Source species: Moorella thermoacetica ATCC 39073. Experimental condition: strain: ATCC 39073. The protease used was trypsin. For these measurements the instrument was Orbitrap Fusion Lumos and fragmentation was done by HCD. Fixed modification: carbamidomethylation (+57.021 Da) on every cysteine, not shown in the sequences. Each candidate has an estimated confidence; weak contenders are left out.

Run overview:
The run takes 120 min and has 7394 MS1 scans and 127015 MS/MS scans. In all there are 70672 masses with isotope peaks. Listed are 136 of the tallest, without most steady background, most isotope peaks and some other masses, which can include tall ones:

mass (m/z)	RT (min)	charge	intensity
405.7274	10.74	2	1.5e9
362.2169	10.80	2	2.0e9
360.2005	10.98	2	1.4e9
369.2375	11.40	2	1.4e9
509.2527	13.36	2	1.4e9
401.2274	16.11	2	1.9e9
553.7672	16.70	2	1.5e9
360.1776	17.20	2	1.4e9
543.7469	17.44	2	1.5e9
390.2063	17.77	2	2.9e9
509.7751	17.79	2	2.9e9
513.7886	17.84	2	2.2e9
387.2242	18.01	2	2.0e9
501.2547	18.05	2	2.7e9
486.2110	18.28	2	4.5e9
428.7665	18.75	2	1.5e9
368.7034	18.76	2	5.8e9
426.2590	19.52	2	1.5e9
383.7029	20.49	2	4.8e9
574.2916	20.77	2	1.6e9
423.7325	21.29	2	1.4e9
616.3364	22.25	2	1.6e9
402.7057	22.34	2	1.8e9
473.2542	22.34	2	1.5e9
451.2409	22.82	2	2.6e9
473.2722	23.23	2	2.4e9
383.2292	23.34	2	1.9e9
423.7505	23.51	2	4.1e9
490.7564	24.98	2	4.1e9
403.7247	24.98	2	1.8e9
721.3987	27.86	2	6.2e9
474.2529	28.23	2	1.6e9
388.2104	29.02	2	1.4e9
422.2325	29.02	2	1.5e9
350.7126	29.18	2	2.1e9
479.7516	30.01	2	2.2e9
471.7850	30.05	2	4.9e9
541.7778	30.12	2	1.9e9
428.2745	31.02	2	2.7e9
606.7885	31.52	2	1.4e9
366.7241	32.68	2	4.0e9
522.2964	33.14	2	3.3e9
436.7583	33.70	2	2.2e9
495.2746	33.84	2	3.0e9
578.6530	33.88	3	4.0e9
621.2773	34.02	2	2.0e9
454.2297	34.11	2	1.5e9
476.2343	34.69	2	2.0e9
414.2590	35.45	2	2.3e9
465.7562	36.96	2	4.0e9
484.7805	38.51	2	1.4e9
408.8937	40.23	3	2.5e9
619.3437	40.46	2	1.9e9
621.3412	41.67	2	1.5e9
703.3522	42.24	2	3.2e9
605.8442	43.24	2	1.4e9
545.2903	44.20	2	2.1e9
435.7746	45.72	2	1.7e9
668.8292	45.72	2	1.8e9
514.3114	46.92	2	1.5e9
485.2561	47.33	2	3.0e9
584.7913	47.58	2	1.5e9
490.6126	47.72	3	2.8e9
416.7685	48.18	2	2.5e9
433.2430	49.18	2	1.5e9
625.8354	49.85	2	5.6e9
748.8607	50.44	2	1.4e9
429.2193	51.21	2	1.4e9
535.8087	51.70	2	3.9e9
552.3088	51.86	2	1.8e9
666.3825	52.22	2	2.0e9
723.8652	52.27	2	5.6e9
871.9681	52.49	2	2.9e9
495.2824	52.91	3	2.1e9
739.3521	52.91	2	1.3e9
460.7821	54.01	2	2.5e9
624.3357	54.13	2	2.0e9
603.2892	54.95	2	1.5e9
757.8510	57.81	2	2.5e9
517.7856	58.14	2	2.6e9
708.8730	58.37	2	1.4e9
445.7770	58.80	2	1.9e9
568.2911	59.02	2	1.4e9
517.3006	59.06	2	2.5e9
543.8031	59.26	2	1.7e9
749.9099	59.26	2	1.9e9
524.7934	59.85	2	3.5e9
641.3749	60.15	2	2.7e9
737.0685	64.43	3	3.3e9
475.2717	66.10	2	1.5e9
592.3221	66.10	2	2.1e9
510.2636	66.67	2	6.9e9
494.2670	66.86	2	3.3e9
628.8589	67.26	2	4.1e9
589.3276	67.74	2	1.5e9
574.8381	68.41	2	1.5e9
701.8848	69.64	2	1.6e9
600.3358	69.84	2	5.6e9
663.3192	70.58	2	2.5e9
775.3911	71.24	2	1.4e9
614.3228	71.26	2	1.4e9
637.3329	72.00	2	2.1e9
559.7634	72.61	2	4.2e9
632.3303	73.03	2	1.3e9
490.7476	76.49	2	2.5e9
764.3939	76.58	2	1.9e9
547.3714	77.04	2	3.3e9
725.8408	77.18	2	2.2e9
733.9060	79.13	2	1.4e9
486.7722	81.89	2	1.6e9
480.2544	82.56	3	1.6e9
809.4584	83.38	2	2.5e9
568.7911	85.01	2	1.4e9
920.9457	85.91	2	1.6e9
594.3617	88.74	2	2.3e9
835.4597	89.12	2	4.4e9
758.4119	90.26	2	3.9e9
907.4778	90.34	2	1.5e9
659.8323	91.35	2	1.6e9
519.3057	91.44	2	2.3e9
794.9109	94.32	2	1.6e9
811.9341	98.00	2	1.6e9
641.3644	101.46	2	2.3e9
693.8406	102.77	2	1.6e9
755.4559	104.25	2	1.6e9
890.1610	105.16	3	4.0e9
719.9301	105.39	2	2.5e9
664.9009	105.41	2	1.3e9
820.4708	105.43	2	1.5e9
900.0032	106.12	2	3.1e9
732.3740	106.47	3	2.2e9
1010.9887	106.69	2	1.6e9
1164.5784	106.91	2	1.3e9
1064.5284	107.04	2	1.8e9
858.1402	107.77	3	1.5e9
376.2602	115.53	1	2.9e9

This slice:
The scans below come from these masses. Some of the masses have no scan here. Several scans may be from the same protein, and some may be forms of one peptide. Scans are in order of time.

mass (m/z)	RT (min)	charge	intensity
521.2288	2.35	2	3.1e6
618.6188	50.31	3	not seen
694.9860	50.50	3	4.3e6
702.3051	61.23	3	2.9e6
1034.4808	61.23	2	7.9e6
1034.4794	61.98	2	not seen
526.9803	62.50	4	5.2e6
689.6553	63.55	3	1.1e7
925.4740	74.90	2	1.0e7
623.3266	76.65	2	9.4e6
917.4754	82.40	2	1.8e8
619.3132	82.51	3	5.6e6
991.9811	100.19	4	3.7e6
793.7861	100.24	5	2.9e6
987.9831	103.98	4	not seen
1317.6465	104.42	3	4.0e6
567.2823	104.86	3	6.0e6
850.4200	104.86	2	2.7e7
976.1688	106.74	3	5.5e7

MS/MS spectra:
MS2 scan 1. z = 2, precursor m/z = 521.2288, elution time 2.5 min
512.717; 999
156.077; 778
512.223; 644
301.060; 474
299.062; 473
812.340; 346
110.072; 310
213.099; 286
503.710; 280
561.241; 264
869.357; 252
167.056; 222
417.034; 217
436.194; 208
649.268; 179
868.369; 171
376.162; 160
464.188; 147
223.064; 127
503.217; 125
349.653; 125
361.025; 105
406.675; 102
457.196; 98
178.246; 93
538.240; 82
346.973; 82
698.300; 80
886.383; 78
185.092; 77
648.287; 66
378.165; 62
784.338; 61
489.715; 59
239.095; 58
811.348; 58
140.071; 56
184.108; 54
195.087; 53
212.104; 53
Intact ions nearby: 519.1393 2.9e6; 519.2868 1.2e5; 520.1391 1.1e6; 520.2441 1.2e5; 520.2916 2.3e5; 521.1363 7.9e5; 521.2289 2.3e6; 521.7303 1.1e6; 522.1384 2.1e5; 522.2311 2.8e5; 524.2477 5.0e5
Peak identities:
- y1 +H, 156.077
- y2 +G, 213.099
- y3 +Y, 376.162
- y5 +GQ, 561.241
- y6 +H, 698.300
- y6(2+), 349.653
- y7(2+) +G, 378.165
- y8 +G, 812.340
- y8(2+), 406.675
- y9(2+) +T, 457.196
- b6, 538.240
- b9 +QYG, 886.383
- y2-H2O, 195.087
- b2-H2O, 212.104
- b5-NH3, 464.188
- b7-H2O, 648.287
- b7-NH3, 649.268
- b8-H2O, 811.348
- b9-H2O, 868.369
- b9-NH3, 869.357
- prec-H2O(2+), 512.223
- prec-NH3(2+), 512.717
- imm(H), 110.072
Suggested sequence: QTGGHGQYGH
How sure: secure, 99%
Competing matches: none in contention
Protein: Elongation factor G (Moth_1142, Q2RJD3)

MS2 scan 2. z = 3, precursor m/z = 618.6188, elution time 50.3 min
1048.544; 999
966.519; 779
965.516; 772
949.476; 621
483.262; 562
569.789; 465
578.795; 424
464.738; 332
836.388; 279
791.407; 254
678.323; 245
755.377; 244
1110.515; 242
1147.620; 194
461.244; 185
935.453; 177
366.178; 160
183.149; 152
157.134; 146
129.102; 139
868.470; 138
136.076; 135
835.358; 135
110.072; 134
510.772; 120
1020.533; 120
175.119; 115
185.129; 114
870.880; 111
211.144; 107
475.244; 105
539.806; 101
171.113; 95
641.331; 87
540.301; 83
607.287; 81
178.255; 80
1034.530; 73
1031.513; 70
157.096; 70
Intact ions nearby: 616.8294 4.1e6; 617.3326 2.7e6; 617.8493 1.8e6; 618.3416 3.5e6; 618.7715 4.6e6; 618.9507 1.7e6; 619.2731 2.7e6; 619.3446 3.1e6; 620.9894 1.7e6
Peak identities:
- y10, 1110.515
- y15(2+), 835.358
- y16(2+) +A, 870.880
- b2 +LA, 185.129
- y1-H2O, 129.102
- y5-H2O, 607.287
- a2, 157.134
- imm(H), 110.072
- imm(Y), 136.076
Suggested sequence: LADGSYHPVDSSEMAFK
How sure: uncertain, 60%
Competing matches: none in contention
Protein: Elongation factor G (Moth_1142, Q2RJD3), if the peptide is right

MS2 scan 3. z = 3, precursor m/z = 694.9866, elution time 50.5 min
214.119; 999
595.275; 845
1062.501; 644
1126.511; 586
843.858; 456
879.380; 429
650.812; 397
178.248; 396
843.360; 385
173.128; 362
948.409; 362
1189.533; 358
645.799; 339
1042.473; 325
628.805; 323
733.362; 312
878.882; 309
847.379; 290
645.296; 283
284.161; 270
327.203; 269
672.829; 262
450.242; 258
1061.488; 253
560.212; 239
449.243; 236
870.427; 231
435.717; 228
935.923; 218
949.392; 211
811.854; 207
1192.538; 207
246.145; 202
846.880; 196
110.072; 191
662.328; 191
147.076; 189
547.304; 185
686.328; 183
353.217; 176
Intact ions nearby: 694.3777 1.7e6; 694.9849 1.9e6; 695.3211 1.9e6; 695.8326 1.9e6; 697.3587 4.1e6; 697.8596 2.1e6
Peak identities:
- y10, 1126.511
- y15(2+), 843.360
- y16(2+) +A, 878.882
- b2 +VN, 214.119
- b3 +L, 327.203
- y16-CH4SO(2+), 846.880
- imm(H), 110.072
- y15(2+) isotope, 843.858
- y16-CH4SO(2+) isotope, 847.379
- y16(2+) isotope, 879.380
Suggested sequence: VNLADGSYHPVDSSEM[Oxidation]AFK
How sure: uncertain, 60%
Competing matches: none in contention
Protein: Elongation factor G (Moth_1142, Q2RJD3), if the peptide is right

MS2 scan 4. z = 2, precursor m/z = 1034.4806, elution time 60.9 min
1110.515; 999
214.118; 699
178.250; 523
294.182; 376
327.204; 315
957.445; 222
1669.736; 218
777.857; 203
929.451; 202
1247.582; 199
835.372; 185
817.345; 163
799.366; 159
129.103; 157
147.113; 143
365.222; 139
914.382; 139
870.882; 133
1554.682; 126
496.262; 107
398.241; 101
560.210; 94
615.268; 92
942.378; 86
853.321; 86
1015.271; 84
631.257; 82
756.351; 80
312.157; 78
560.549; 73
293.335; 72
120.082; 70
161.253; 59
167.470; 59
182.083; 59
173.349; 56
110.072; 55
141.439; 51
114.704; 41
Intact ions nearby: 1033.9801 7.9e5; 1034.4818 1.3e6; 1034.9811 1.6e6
Peak identities:
- y1 +K, 147.113
- y2 +F, 294.182
- y3 +A, 365.222
- y4 +M, 496.262
- y7 +SSE, 799.366
- y8 +D, 914.382
- y10 +PV, 1110.515
- y11 +H, 1247.582
- y14 +GSY, 1554.682
- y14(2+), 777.857
- y15 +D, 1669.736
- y15(2+), 835.372
- y16(2+) +A, 870.882
- b2 +VN, 214.118
- b3 +L, 327.204
- b4 +A, 398.241
- b9, 957.445
- y1-H2O, 129.103
- a9, 929.451
- internal PVD, 312.157
- internal PVDSSE, 615.268
- imm(H), 110.072
- imm(F), 120.082
Suggested sequence: VNLADGSYHPVDSSEMAFK isolated at M+1
How sure: secure, 99%
Competing matches: none in contention
Protein: Elongation factor G (Moth_1142, Q2RJD3)

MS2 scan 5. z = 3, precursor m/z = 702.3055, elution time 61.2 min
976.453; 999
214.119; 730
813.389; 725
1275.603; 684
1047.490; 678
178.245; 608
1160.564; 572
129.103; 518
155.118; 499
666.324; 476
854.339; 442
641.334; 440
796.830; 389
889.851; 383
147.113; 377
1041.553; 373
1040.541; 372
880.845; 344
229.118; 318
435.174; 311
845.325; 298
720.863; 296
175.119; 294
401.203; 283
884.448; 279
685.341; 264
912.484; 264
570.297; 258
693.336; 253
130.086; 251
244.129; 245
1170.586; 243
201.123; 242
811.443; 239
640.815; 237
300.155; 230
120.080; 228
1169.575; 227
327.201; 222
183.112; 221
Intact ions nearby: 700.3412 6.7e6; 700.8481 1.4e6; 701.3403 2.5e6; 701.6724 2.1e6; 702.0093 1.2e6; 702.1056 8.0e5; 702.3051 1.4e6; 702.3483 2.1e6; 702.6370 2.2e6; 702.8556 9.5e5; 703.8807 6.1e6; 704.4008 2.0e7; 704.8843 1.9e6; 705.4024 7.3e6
Peak identities:
- y1 +K, 147.113
- y3(2+) +AF, 183.112
- y14(2+), 796.830
- y15(2+) +D, 854.339
- y16(2+) +A, 889.851
- b2 +VN, 214.119
- b3 +L, 327.201
- b6 +ADG, 570.297
- y1-H2O, 129.103
- y1-NH3, 130.086
- y15-H2O(2+), 845.325
- y16-H2O(2+), 880.845
- internal LAD, 300.155
- imm(F), 120.080
Suggested sequence: VNLADGSYHPVDSSEMAFK with a calcium ion in place of two protons (+37.947 Da) (unlocalised)
How sure: uncertain, 40%
Competing matches: none in contention
Protein: Elongation factor G (Moth_1142, Q2RJD3), if the peptide is right

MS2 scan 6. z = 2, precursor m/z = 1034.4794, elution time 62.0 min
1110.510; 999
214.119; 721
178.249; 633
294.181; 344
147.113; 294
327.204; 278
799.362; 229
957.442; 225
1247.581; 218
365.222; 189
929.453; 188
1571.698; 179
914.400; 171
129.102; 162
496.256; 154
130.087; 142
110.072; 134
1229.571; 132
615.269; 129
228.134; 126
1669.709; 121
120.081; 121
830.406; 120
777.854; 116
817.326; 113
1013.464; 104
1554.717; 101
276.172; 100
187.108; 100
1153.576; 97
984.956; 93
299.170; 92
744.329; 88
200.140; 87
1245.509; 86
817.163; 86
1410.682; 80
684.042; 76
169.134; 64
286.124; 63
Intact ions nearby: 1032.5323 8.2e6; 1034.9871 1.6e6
Peak identities:
- y1 +K, 147.113
- y2 +F, 294.181
- y3 +A, 365.222
- y4 +M, 496.256
- y7 +SSE, 799.362
- y8 +D, 914.400
- y9 +V, 1013.464
- y10 +P, 1110.510
- y11 +H, 1247.581
- y14 +GSY, 1554.717
- y14(2+), 777.854
- y15 +D, 1669.709
- b2 +VN, 214.119
- b3 +L, 327.204
- b9, 957.442
- b11 +PV, 1153.576
- b15, 1571.698
- y1-H2O, 129.102
- y1-NH3, 130.087
- y2-H2O, 276.172
- y11-H2O, 1229.571
- a9, 929.453
- internal NL-CO, 200.140
- internal NL, 228.134
- internal NLA, 299.170
- imm(H), 110.072
- imm(F), 120.081
Suggested sequence: VNLADGSYHPVDSSEMAFK isolated at M+1
How sure: secure, 99%
Competing matches: none in contention
Protein: Elongation factor G (Moth_1142, Q2RJD3)

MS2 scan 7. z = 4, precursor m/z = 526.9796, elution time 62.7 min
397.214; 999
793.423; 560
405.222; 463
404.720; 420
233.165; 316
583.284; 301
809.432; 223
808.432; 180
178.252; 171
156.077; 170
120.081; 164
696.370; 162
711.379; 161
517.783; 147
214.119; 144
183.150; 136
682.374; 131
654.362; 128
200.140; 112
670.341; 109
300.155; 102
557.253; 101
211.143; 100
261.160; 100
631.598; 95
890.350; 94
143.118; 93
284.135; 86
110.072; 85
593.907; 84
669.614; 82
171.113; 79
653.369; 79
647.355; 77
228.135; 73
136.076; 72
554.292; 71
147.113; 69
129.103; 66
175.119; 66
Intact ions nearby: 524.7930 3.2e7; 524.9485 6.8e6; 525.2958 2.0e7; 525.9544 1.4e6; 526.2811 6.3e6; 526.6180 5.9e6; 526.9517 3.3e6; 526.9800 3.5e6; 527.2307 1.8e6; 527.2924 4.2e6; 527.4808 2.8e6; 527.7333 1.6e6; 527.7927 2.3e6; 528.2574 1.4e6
Peak identities: none
Suggested sequence: no reliable match

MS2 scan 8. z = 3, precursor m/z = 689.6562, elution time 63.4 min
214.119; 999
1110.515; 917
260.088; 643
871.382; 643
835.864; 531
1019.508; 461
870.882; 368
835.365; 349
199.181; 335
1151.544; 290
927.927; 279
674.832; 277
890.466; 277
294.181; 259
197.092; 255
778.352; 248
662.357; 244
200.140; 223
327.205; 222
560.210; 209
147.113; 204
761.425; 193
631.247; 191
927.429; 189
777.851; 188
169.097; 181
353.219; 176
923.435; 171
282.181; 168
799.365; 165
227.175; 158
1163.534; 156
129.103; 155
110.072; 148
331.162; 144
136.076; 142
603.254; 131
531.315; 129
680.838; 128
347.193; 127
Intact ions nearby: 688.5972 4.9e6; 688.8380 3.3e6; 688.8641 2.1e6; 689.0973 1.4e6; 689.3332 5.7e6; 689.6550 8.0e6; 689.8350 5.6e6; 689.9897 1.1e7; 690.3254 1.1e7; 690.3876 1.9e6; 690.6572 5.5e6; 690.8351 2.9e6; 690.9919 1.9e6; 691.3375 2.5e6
Peak identities:
- y1 +K, 147.113
- y2 +F, 294.181
- y7, 799.365
- y10 +PVD, 1110.515
- y14(2+), 777.851
- y15(2+) +D, 835.365
- y16(2+) +A, 870.882
- y17(2+) +L, 927.429
- b2 +VN, 214.119
- b3 +L, 327.205
- y1-H2O, 129.103
- b2-NH3, 197.092
- imm(H), 110.072
- imm(Y), 136.076
- y14(2+) isotope, 778.352
- y15(2+) isotope, 835.864
- y16(2+) isotope, 871.382
- y17(2+) isotope, 927.927
Suggested sequence: VNLADGSYHPVDSSEMAFK
How sure: probable, 90%
Competing matches: none in contention
Protein: Elongation factor G (Moth_1142, Q2RJD3)
Probably mixed in: SGDVEEVMAIEAK, charge 2, m/z 689.33; its peaks: b3 260.088, y3 347.193, y5 531.315, y6 662.357, y7 761.425, y8 890.466, y9 1019.508

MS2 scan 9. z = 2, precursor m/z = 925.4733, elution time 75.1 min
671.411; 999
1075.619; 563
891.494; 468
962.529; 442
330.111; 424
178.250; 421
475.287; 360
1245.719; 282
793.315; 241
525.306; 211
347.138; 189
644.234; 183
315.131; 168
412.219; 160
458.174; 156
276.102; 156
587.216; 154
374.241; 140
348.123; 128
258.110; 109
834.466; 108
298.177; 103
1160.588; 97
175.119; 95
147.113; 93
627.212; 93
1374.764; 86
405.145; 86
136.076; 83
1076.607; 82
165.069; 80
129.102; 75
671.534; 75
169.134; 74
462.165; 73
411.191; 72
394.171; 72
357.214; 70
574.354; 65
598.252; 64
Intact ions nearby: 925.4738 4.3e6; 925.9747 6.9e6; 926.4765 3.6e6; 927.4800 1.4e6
Peak identities:
- y1 +K, 147.113
- y3 +NI, 374.241
- y4 +T, 475.287
- y5 +V, 574.354
- y6 +P, 671.411
- y7 +Y, 834.466
- y8 +G, 891.494
- y9 +A, 962.529
- y10 +L, 1075.619
- y12 +GI, 1245.719
- y13 +E, 1374.764
- b3 +EAM[Oxidation], 348.123
- y1-H2O, 129.102
- y3-NH3, 357.214
- b3-H2O, 330.111
- b4-H2O, 458.174
- b5-H2O, 587.216
- b6-CH4SO, 598.252
- b6-H2O, 644.234
- internal QE, 258.110
- internal M[Oxidation]Q, 276.102
- internal PVT, 298.177
- internal QEG, 315.131
- internal AM[Oxidation]Q, 347.138
- internal M[Oxidation]QE, 405.145
- internal PVTN, 412.219
- internal M[Oxidation]QEG, 462.165
- internal PVTNI, 525.306
- imm(Y), 136.076
Suggested sequence: EAM[Oxidation]QEGILAGYPVTNIK
How sure: secure, 99%
Competing matches: none in contention
Protein: Elongation factor G (Moth_1142, Q2RJD3)

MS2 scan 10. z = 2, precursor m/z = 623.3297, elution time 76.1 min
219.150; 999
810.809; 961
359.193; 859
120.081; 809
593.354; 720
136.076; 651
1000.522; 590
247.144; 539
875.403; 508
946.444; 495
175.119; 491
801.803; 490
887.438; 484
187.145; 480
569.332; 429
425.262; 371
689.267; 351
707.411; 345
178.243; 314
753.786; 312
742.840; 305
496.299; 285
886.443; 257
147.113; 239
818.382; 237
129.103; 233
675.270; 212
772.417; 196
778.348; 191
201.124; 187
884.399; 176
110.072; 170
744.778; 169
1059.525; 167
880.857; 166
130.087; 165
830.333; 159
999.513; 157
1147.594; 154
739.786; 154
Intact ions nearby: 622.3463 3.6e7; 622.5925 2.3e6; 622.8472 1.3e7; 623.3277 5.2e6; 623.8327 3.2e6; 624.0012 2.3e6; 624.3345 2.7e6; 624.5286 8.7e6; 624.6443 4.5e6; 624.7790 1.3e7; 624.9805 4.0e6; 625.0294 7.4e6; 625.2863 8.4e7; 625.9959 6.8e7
Peak identities:
- y1 +K, 147.113
- y3 +PD, 359.193
- y5 +PL, 569.332
- y8 +DMA, 886.443
- y9 +I, 999.513
- b2 +VF, 247.144
- y1-H2O, 129.103
- y1-NH3, 130.087
- a2, 219.150
- imm(F), 120.081
Suggested sequence: VFIDMAPLPDK
How sure: secure, 99%
Competing matches: none in contention
Protein: Elongation factor G (Moth_1142, Q2RJD3)

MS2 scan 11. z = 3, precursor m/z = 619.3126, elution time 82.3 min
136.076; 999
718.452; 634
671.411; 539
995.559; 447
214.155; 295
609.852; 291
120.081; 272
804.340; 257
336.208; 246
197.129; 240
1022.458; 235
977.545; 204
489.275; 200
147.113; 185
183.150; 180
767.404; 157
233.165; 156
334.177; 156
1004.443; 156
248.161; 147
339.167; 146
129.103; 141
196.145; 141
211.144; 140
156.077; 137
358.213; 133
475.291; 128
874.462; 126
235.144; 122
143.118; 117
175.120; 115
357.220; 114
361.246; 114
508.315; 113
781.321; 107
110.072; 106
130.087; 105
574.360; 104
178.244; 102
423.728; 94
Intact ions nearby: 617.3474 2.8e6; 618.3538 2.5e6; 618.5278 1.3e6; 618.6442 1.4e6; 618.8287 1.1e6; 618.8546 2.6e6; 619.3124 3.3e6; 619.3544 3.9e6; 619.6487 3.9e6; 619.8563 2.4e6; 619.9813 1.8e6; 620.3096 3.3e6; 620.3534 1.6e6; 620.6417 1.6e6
Peak identities:
- y1 +K, 147.113
- y4 +TNI, 475.291
- y5 +V, 574.360
- y6 +P, 671.411
- y6(2+), 336.208
- b7, 781.321
- b10 +LAG, 1022.458
- y1-H2O, 129.103
- y1-NH3, 130.087
- y3-NH3, 357.220
- y8-NH3, 874.462
- b10-H2O, 1004.443
- imm(Y), 136.076
Suggested sequence: EAMQEGILAGYPVTNIK plus a sodium ion in place of a proton (+21.982 Da), site not determined
How sure: uncertain, 40%
Competing matches: none in contention
Protein: Elongation factor G (Moth_1142, Q2RJD3), if the peptide is right

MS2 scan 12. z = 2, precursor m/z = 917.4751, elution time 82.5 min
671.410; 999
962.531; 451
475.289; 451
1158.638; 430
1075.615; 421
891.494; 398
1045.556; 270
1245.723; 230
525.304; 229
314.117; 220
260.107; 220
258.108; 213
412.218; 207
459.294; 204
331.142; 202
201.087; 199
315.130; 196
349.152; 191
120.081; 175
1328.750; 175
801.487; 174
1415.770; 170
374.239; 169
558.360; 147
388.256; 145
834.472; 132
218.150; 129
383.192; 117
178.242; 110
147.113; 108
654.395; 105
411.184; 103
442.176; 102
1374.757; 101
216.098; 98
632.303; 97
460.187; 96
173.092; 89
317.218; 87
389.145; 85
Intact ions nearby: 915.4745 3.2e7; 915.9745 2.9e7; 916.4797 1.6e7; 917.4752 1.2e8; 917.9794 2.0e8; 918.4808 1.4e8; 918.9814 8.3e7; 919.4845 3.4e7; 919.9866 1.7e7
Relative to scan 9, the neutral mass is about 16.00 Da lighter. Recurring here: that scan's y4, y6, y7, y8, y9, y10, y12 and y13.
Peak identities:
- y1 +K, 147.113
- y3 +NI, 374.239
- y4 +T, 475.289
- y6 +PV, 671.410
- y7 +Y, 834.472
- y8 +G, 891.494
- y9 +A, 962.531
- y10 +L, 1075.615
- y12 +GI, 1245.723
- y13 +E, 1374.757
- b2 +EA, 201.087
- b4 +MQ, 460.187
- b3-H2O, 314.117
- b4-H2O, 442.176
- a2, 173.092
- internal TN, 216.098
- internal QE, 258.108
- internal MQ, 260.107
- internal QEG, 315.130
- internal AMQ, 331.142
- internal PVTN, 412.218
- internal PVTNI, 525.304
Suggested sequence: EAMQEGILAGYPVTNIK
How sure: secure, 99%
Competing matches: none in contention
Protein: Elongation factor G (Moth_1142, Q2RJD3)

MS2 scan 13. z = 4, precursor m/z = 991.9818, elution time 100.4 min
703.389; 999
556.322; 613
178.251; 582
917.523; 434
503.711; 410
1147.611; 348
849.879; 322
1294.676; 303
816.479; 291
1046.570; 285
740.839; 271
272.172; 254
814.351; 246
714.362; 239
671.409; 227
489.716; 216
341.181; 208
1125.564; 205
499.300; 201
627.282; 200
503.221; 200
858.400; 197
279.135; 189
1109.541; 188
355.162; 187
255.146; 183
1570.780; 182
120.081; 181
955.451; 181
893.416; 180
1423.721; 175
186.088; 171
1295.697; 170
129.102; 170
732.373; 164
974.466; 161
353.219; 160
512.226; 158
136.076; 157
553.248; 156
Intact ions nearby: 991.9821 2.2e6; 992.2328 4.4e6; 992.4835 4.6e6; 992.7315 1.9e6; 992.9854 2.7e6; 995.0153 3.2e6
Peak identities:
- y2 +PR, 272.172
- y5 +GAV, 499.300
- y6 +G, 556.322
- y7 +F, 703.389
- y8 +I, 816.479
- y9 +T, 917.523
- y10 +E, 1046.570
- y11 +T, 1147.611
- y12 +F, 1294.676
- y13 +E, 1423.721
- y14 +F, 1570.780
- y20(2+), 1125.564
- b10(2+), 512.226
- b16(2+), 858.400
- y2-NH3, 255.146
- b10-H2O(2+), 503.221
- b10-NH3(2+), 503.711
- b11-NH3(2+), 553.248
- b14-NH3(2+), 740.839
- b15-NH3(2+), 814.351
- b16-NH3(2+), 849.879
- internal GQ, 186.088
- internal PDK, 341.181
- imm(F), 120.081
- imm(Y), 136.076
Suggested sequence: QTGGHGQYGHVFIDM[Oxidation]APLPDKEFEFTETIFGGAVPR
How sure: probable, 90%
Competing matches: none in contention
Protein: Elongation factor G (Moth_1142, Q2RJD3)

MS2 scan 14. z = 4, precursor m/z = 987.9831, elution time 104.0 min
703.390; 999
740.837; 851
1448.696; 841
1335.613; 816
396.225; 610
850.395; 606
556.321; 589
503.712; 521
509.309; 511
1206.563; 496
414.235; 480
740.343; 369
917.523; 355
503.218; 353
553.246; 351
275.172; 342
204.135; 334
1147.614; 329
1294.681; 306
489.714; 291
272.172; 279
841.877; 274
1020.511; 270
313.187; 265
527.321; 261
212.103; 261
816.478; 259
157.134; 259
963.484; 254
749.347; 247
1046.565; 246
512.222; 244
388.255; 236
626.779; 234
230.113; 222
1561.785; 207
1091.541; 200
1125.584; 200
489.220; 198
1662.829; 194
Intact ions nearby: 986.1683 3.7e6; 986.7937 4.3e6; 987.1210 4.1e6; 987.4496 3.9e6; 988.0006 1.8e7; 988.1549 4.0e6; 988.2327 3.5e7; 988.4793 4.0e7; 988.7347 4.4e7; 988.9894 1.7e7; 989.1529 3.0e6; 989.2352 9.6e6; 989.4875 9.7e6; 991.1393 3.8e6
Relative to scan 13, this peptide measures about 15.99 Da lighter. Recurring here: scan 13's y6, y7, y8, y9, y10, y11, y12 and y20(2+). Shifted by that mass, divided by the ion's charge: that scan's b16(2+) to 850.395.
Peak identities:
- y2 +PR, 272.172
- y6, 556.321
- y7 +F, 703.390
- y8 +I, 816.478
- y9 +T, 917.523
- y10 +E, 1046.565
- y11 +T, 1147.614
- y12 +F, 1294.681
- y18(2+), 1020.511
- y20(2+) +PL, 1125.584
- b2 +QT, 230.113
- b10(2+), 512.222
- b14(2+), 749.347
- b16(2+) +MA, 850.395
- b2-H2O, 212.103
- b10-H2O(2+), 503.218
- b10-NH3(2+), 503.712
- b11-NH3(2+), 553.246
- b12-NH3(2+), 626.779
- b14-H2O(2+), 740.343
- b14-NH3(2+), 740.837
- b16-NH3(2+), 841.877
Suggested sequence: QTGGHGQYGHVFIDMAPLPDKEFEFTETIFGGAVPR
How sure: probable, 90%
Competing matches: none in contention
Protein: Elongation factor G (Moth_1142, Q2RJD3)
Probably mixed in: AIQTLIEDQLSDEMLAGK, charge 2, m/z 988.01; its peaks: y2 204.135, y3 275.172, b3 313.187, y4 388.255, b4 414.235, b5 527.321, y9 963.484, y10 1091.541, y11 1206.563, y12 1335.613, y13 1448.696, y14 1561.785, y15 1662.829

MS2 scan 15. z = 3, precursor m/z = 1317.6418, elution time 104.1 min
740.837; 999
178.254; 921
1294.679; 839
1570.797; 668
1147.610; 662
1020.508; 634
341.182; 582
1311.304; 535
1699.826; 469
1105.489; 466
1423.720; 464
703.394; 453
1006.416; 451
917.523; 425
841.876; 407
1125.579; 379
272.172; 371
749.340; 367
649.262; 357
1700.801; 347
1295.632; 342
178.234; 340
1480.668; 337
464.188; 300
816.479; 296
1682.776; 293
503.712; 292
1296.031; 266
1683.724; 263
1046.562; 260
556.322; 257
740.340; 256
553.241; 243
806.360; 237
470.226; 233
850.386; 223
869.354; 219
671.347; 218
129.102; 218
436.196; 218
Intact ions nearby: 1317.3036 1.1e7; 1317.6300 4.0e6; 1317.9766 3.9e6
Peak identities:
- y2 +PR, 272.172
- y6, 556.322
- y7 +F, 703.394
- y8 +I, 816.479
- y9 +T, 917.523
- y10 +E, 1046.562
- y11 +T, 1147.610
- y12 +F, 1294.679
- y13 +E, 1423.720
- y14 +F, 1570.797
- y15 +E, 1699.826
- y18(2+) +PDK, 1020.508
- y20(2+) +PL, 1125.579
- b14(2+), 749.340
- b16(2+) +MA, 850.386
- b5-NH3, 464.188
- b7-NH3, 649.262
- b9-NH3, 869.354
- b10-NH3, 1006.416
- b10-NH3(2+), 503.712
- b11-NH3, 1105.489
- b11-NH3(2+), 553.241
- b14-NH3, 1480.668
- b14-H2O(2+), 740.340
- b14-NH3(2+), 740.837
- b15-NH3(2+), 806.360
- b16-NH3(2+), 841.876
- prec-NH3(3+), 1311.304
- internal PDK, 341.182
- internal PDKE, 470.226
Suggested sequence: QTGGHGQYGHVFIDMAPLPDKEFEFTETIFGGAVPR isolated at M+2
How sure: probable, 90%
Competing matches: none in contention
Protein: Elongation factor G (Moth_1142, Q2RJD3)

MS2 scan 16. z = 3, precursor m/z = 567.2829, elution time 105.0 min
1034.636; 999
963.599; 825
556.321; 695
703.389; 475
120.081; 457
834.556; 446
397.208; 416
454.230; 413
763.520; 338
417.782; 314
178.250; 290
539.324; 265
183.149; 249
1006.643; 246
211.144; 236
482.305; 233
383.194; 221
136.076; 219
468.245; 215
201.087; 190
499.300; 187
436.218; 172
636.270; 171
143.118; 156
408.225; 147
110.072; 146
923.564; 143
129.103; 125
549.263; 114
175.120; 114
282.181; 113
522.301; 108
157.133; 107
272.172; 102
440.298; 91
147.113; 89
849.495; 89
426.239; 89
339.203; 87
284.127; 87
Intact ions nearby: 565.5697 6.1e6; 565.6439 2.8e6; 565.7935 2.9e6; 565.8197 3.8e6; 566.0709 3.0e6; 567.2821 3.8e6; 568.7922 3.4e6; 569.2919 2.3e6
Against scan 14, the neutral mass is about 2249.08 Da lighter. The peaks in common include that scan's y2, y6 and y7.
Peak identities:
- y1 +R, 175.120
- y2 +P, 272.172
- y5 +GAV, 499.300
- y6 +G, 556.321
- y7 +F, 703.389
- b5-H2O, 636.270
- imm(F), 120.081
Suggested sequence: EFEFTETIFGGAVPR
How sure: probable, 90%
Competing matches: none in contention
Protein: Elongation factor G (Moth_1142, Q2RJD3)

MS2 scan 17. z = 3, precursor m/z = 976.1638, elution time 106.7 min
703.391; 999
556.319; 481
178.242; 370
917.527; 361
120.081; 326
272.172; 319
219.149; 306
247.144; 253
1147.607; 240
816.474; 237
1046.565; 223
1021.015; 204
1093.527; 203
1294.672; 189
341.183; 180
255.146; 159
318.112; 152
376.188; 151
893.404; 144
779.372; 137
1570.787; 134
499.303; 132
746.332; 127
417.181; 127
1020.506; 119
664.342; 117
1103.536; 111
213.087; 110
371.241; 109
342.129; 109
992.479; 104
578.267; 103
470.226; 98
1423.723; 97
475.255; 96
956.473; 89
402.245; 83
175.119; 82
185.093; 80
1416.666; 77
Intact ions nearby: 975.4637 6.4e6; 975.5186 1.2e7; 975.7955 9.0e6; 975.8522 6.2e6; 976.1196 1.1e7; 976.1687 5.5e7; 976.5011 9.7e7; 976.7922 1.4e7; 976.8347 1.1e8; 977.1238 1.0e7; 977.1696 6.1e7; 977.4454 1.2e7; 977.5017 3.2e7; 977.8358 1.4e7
Compared with scan 14, this peptide measures about 1022.43 Da lighter. Shared peaks include that scan's y6, y7, y8, y9, y10, y11, y12 and y18(2+).
Peak identities:
- y1 +R, 175.119
- y2 +P, 272.172
- y3 +V, 371.241
- y5 +GA, 499.303
- y6 +G, 556.319
- y7 +F, 703.391
- y8 +I, 816.474
- y9 +T, 917.527
- y10 +E, 1046.565
- y11 +T, 1147.607
- y12 +F, 1294.672
- y13 +E, 1423.723
- y14 +F, 1570.787
- y18(2+), 1020.506
- b2 +VF, 247.144
- b4 +ID, 475.255
- y2-NH3, 255.146
- b19-H2O(2+), 1103.536
- a2, 219.149
- internal PD-CO, 185.093
- internal PD, 213.087
- internal DMA, 318.112
- internal PDK, 341.183
- internal FID, 376.188
- internal PDKE, 470.226
- internal PDKEFE, 746.332
- imm(F), 120.081
- y18(2+) isotope, 1021.015
Suggested sequence: VFIDMAPLPDKEFEFTETIFGGAVPR
How sure: secure, 99%
Competing matches: none in contention
Protein: Elongation factor G (Moth_1142, Q2RJD3)

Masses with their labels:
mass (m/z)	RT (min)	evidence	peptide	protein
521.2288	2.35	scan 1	QTGGHGQYGH	Elongation factor G (Q2RJD3)
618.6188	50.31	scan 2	LADGSYHPVDSSEMAFK (uncertain)	Elongation factor G (Q2RJD3), if the peptide is right
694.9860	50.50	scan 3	VNLADGSYHPVDSSEM[Oxidation]AFK (uncertain)	Elongation factor G (Q2RJD3), if the peptide is right
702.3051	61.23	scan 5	VNLADGSYHPVDSSEMAFK with a calcium ion in place of two protons (+37.947 Da); the site is not settled (only a guess)	Elongation factor G (Q2RJD3), if the peptide is right
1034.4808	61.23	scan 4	VNLADGSYHPVDSSEMAFK isolated at M+1	Elongation factor G (Q2RJD3)
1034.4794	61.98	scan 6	VNLADGSYHPVDSSEMAFK isolated at M+1	Elongation factor G (Q2RJD3)
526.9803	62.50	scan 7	not assigned	-
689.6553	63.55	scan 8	VNLADGSYHPVDSSEMAFK	Elongation factor G (Q2RJD3)
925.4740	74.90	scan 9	EAM[Oxidation]QEGILAGYPVTNIK	Elongation factor G (Q2RJD3)
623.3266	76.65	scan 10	VFIDMAPLPDK	Elongation factor G (Q2RJD3)
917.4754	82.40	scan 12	EAMQEGILAGYPVTNIK	Elongation factor G (Q2RJD3)
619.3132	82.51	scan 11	EAMQEGILAGYPVTNIK and a sodium ion in place of a proton (+21.982 Da), position not fixed by the fragments (only a guess)	Elongation factor G (Q2RJD3), if the peptide is right
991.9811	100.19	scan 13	QTGGHGQYGHVFIDM[Oxidation]APLPDKEFEFTETIFGGAVPR	Elongation factor G (Q2RJD3)
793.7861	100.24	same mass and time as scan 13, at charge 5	QTGGHGQYGHVFIDM[Oxidation]APLPDKEFEFTETIFGGAVPR	Elongation factor G (Q2RJD3)
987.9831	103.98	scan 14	QTGGHGQYGHVFIDMAPLPDKEFEFTETIFGGAVPR	Elongation factor G (Q2RJD3)
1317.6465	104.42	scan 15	QTGGHGQYGHVFIDMAPLPDKEFEFTETIFGGAVPR isolated at M+2	Elongation factor G (Q2RJD3)
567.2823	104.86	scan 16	EFEFTETIFGGAVPR	Elongation factor G (Q2RJD3)
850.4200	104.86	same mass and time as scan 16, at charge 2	EFEFTETIFGGAVPR	Elongation factor G (Q2RJD3)
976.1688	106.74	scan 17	VFIDMAPLPDKEFEFTETIFGGAVPR	Elongation factor G (Q2RJD3)

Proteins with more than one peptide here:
- Scans 1, 4, 6, 8, 9, 10, 12, 13, 14, 15, 16 and 17: 7 peptides of Elongation factor G (Moth_1142, Q2RJD3). These scans cover residues 484-519 and 531-566 of its 680 residues. Scans 2, 3, 5 and 11 may belong here too.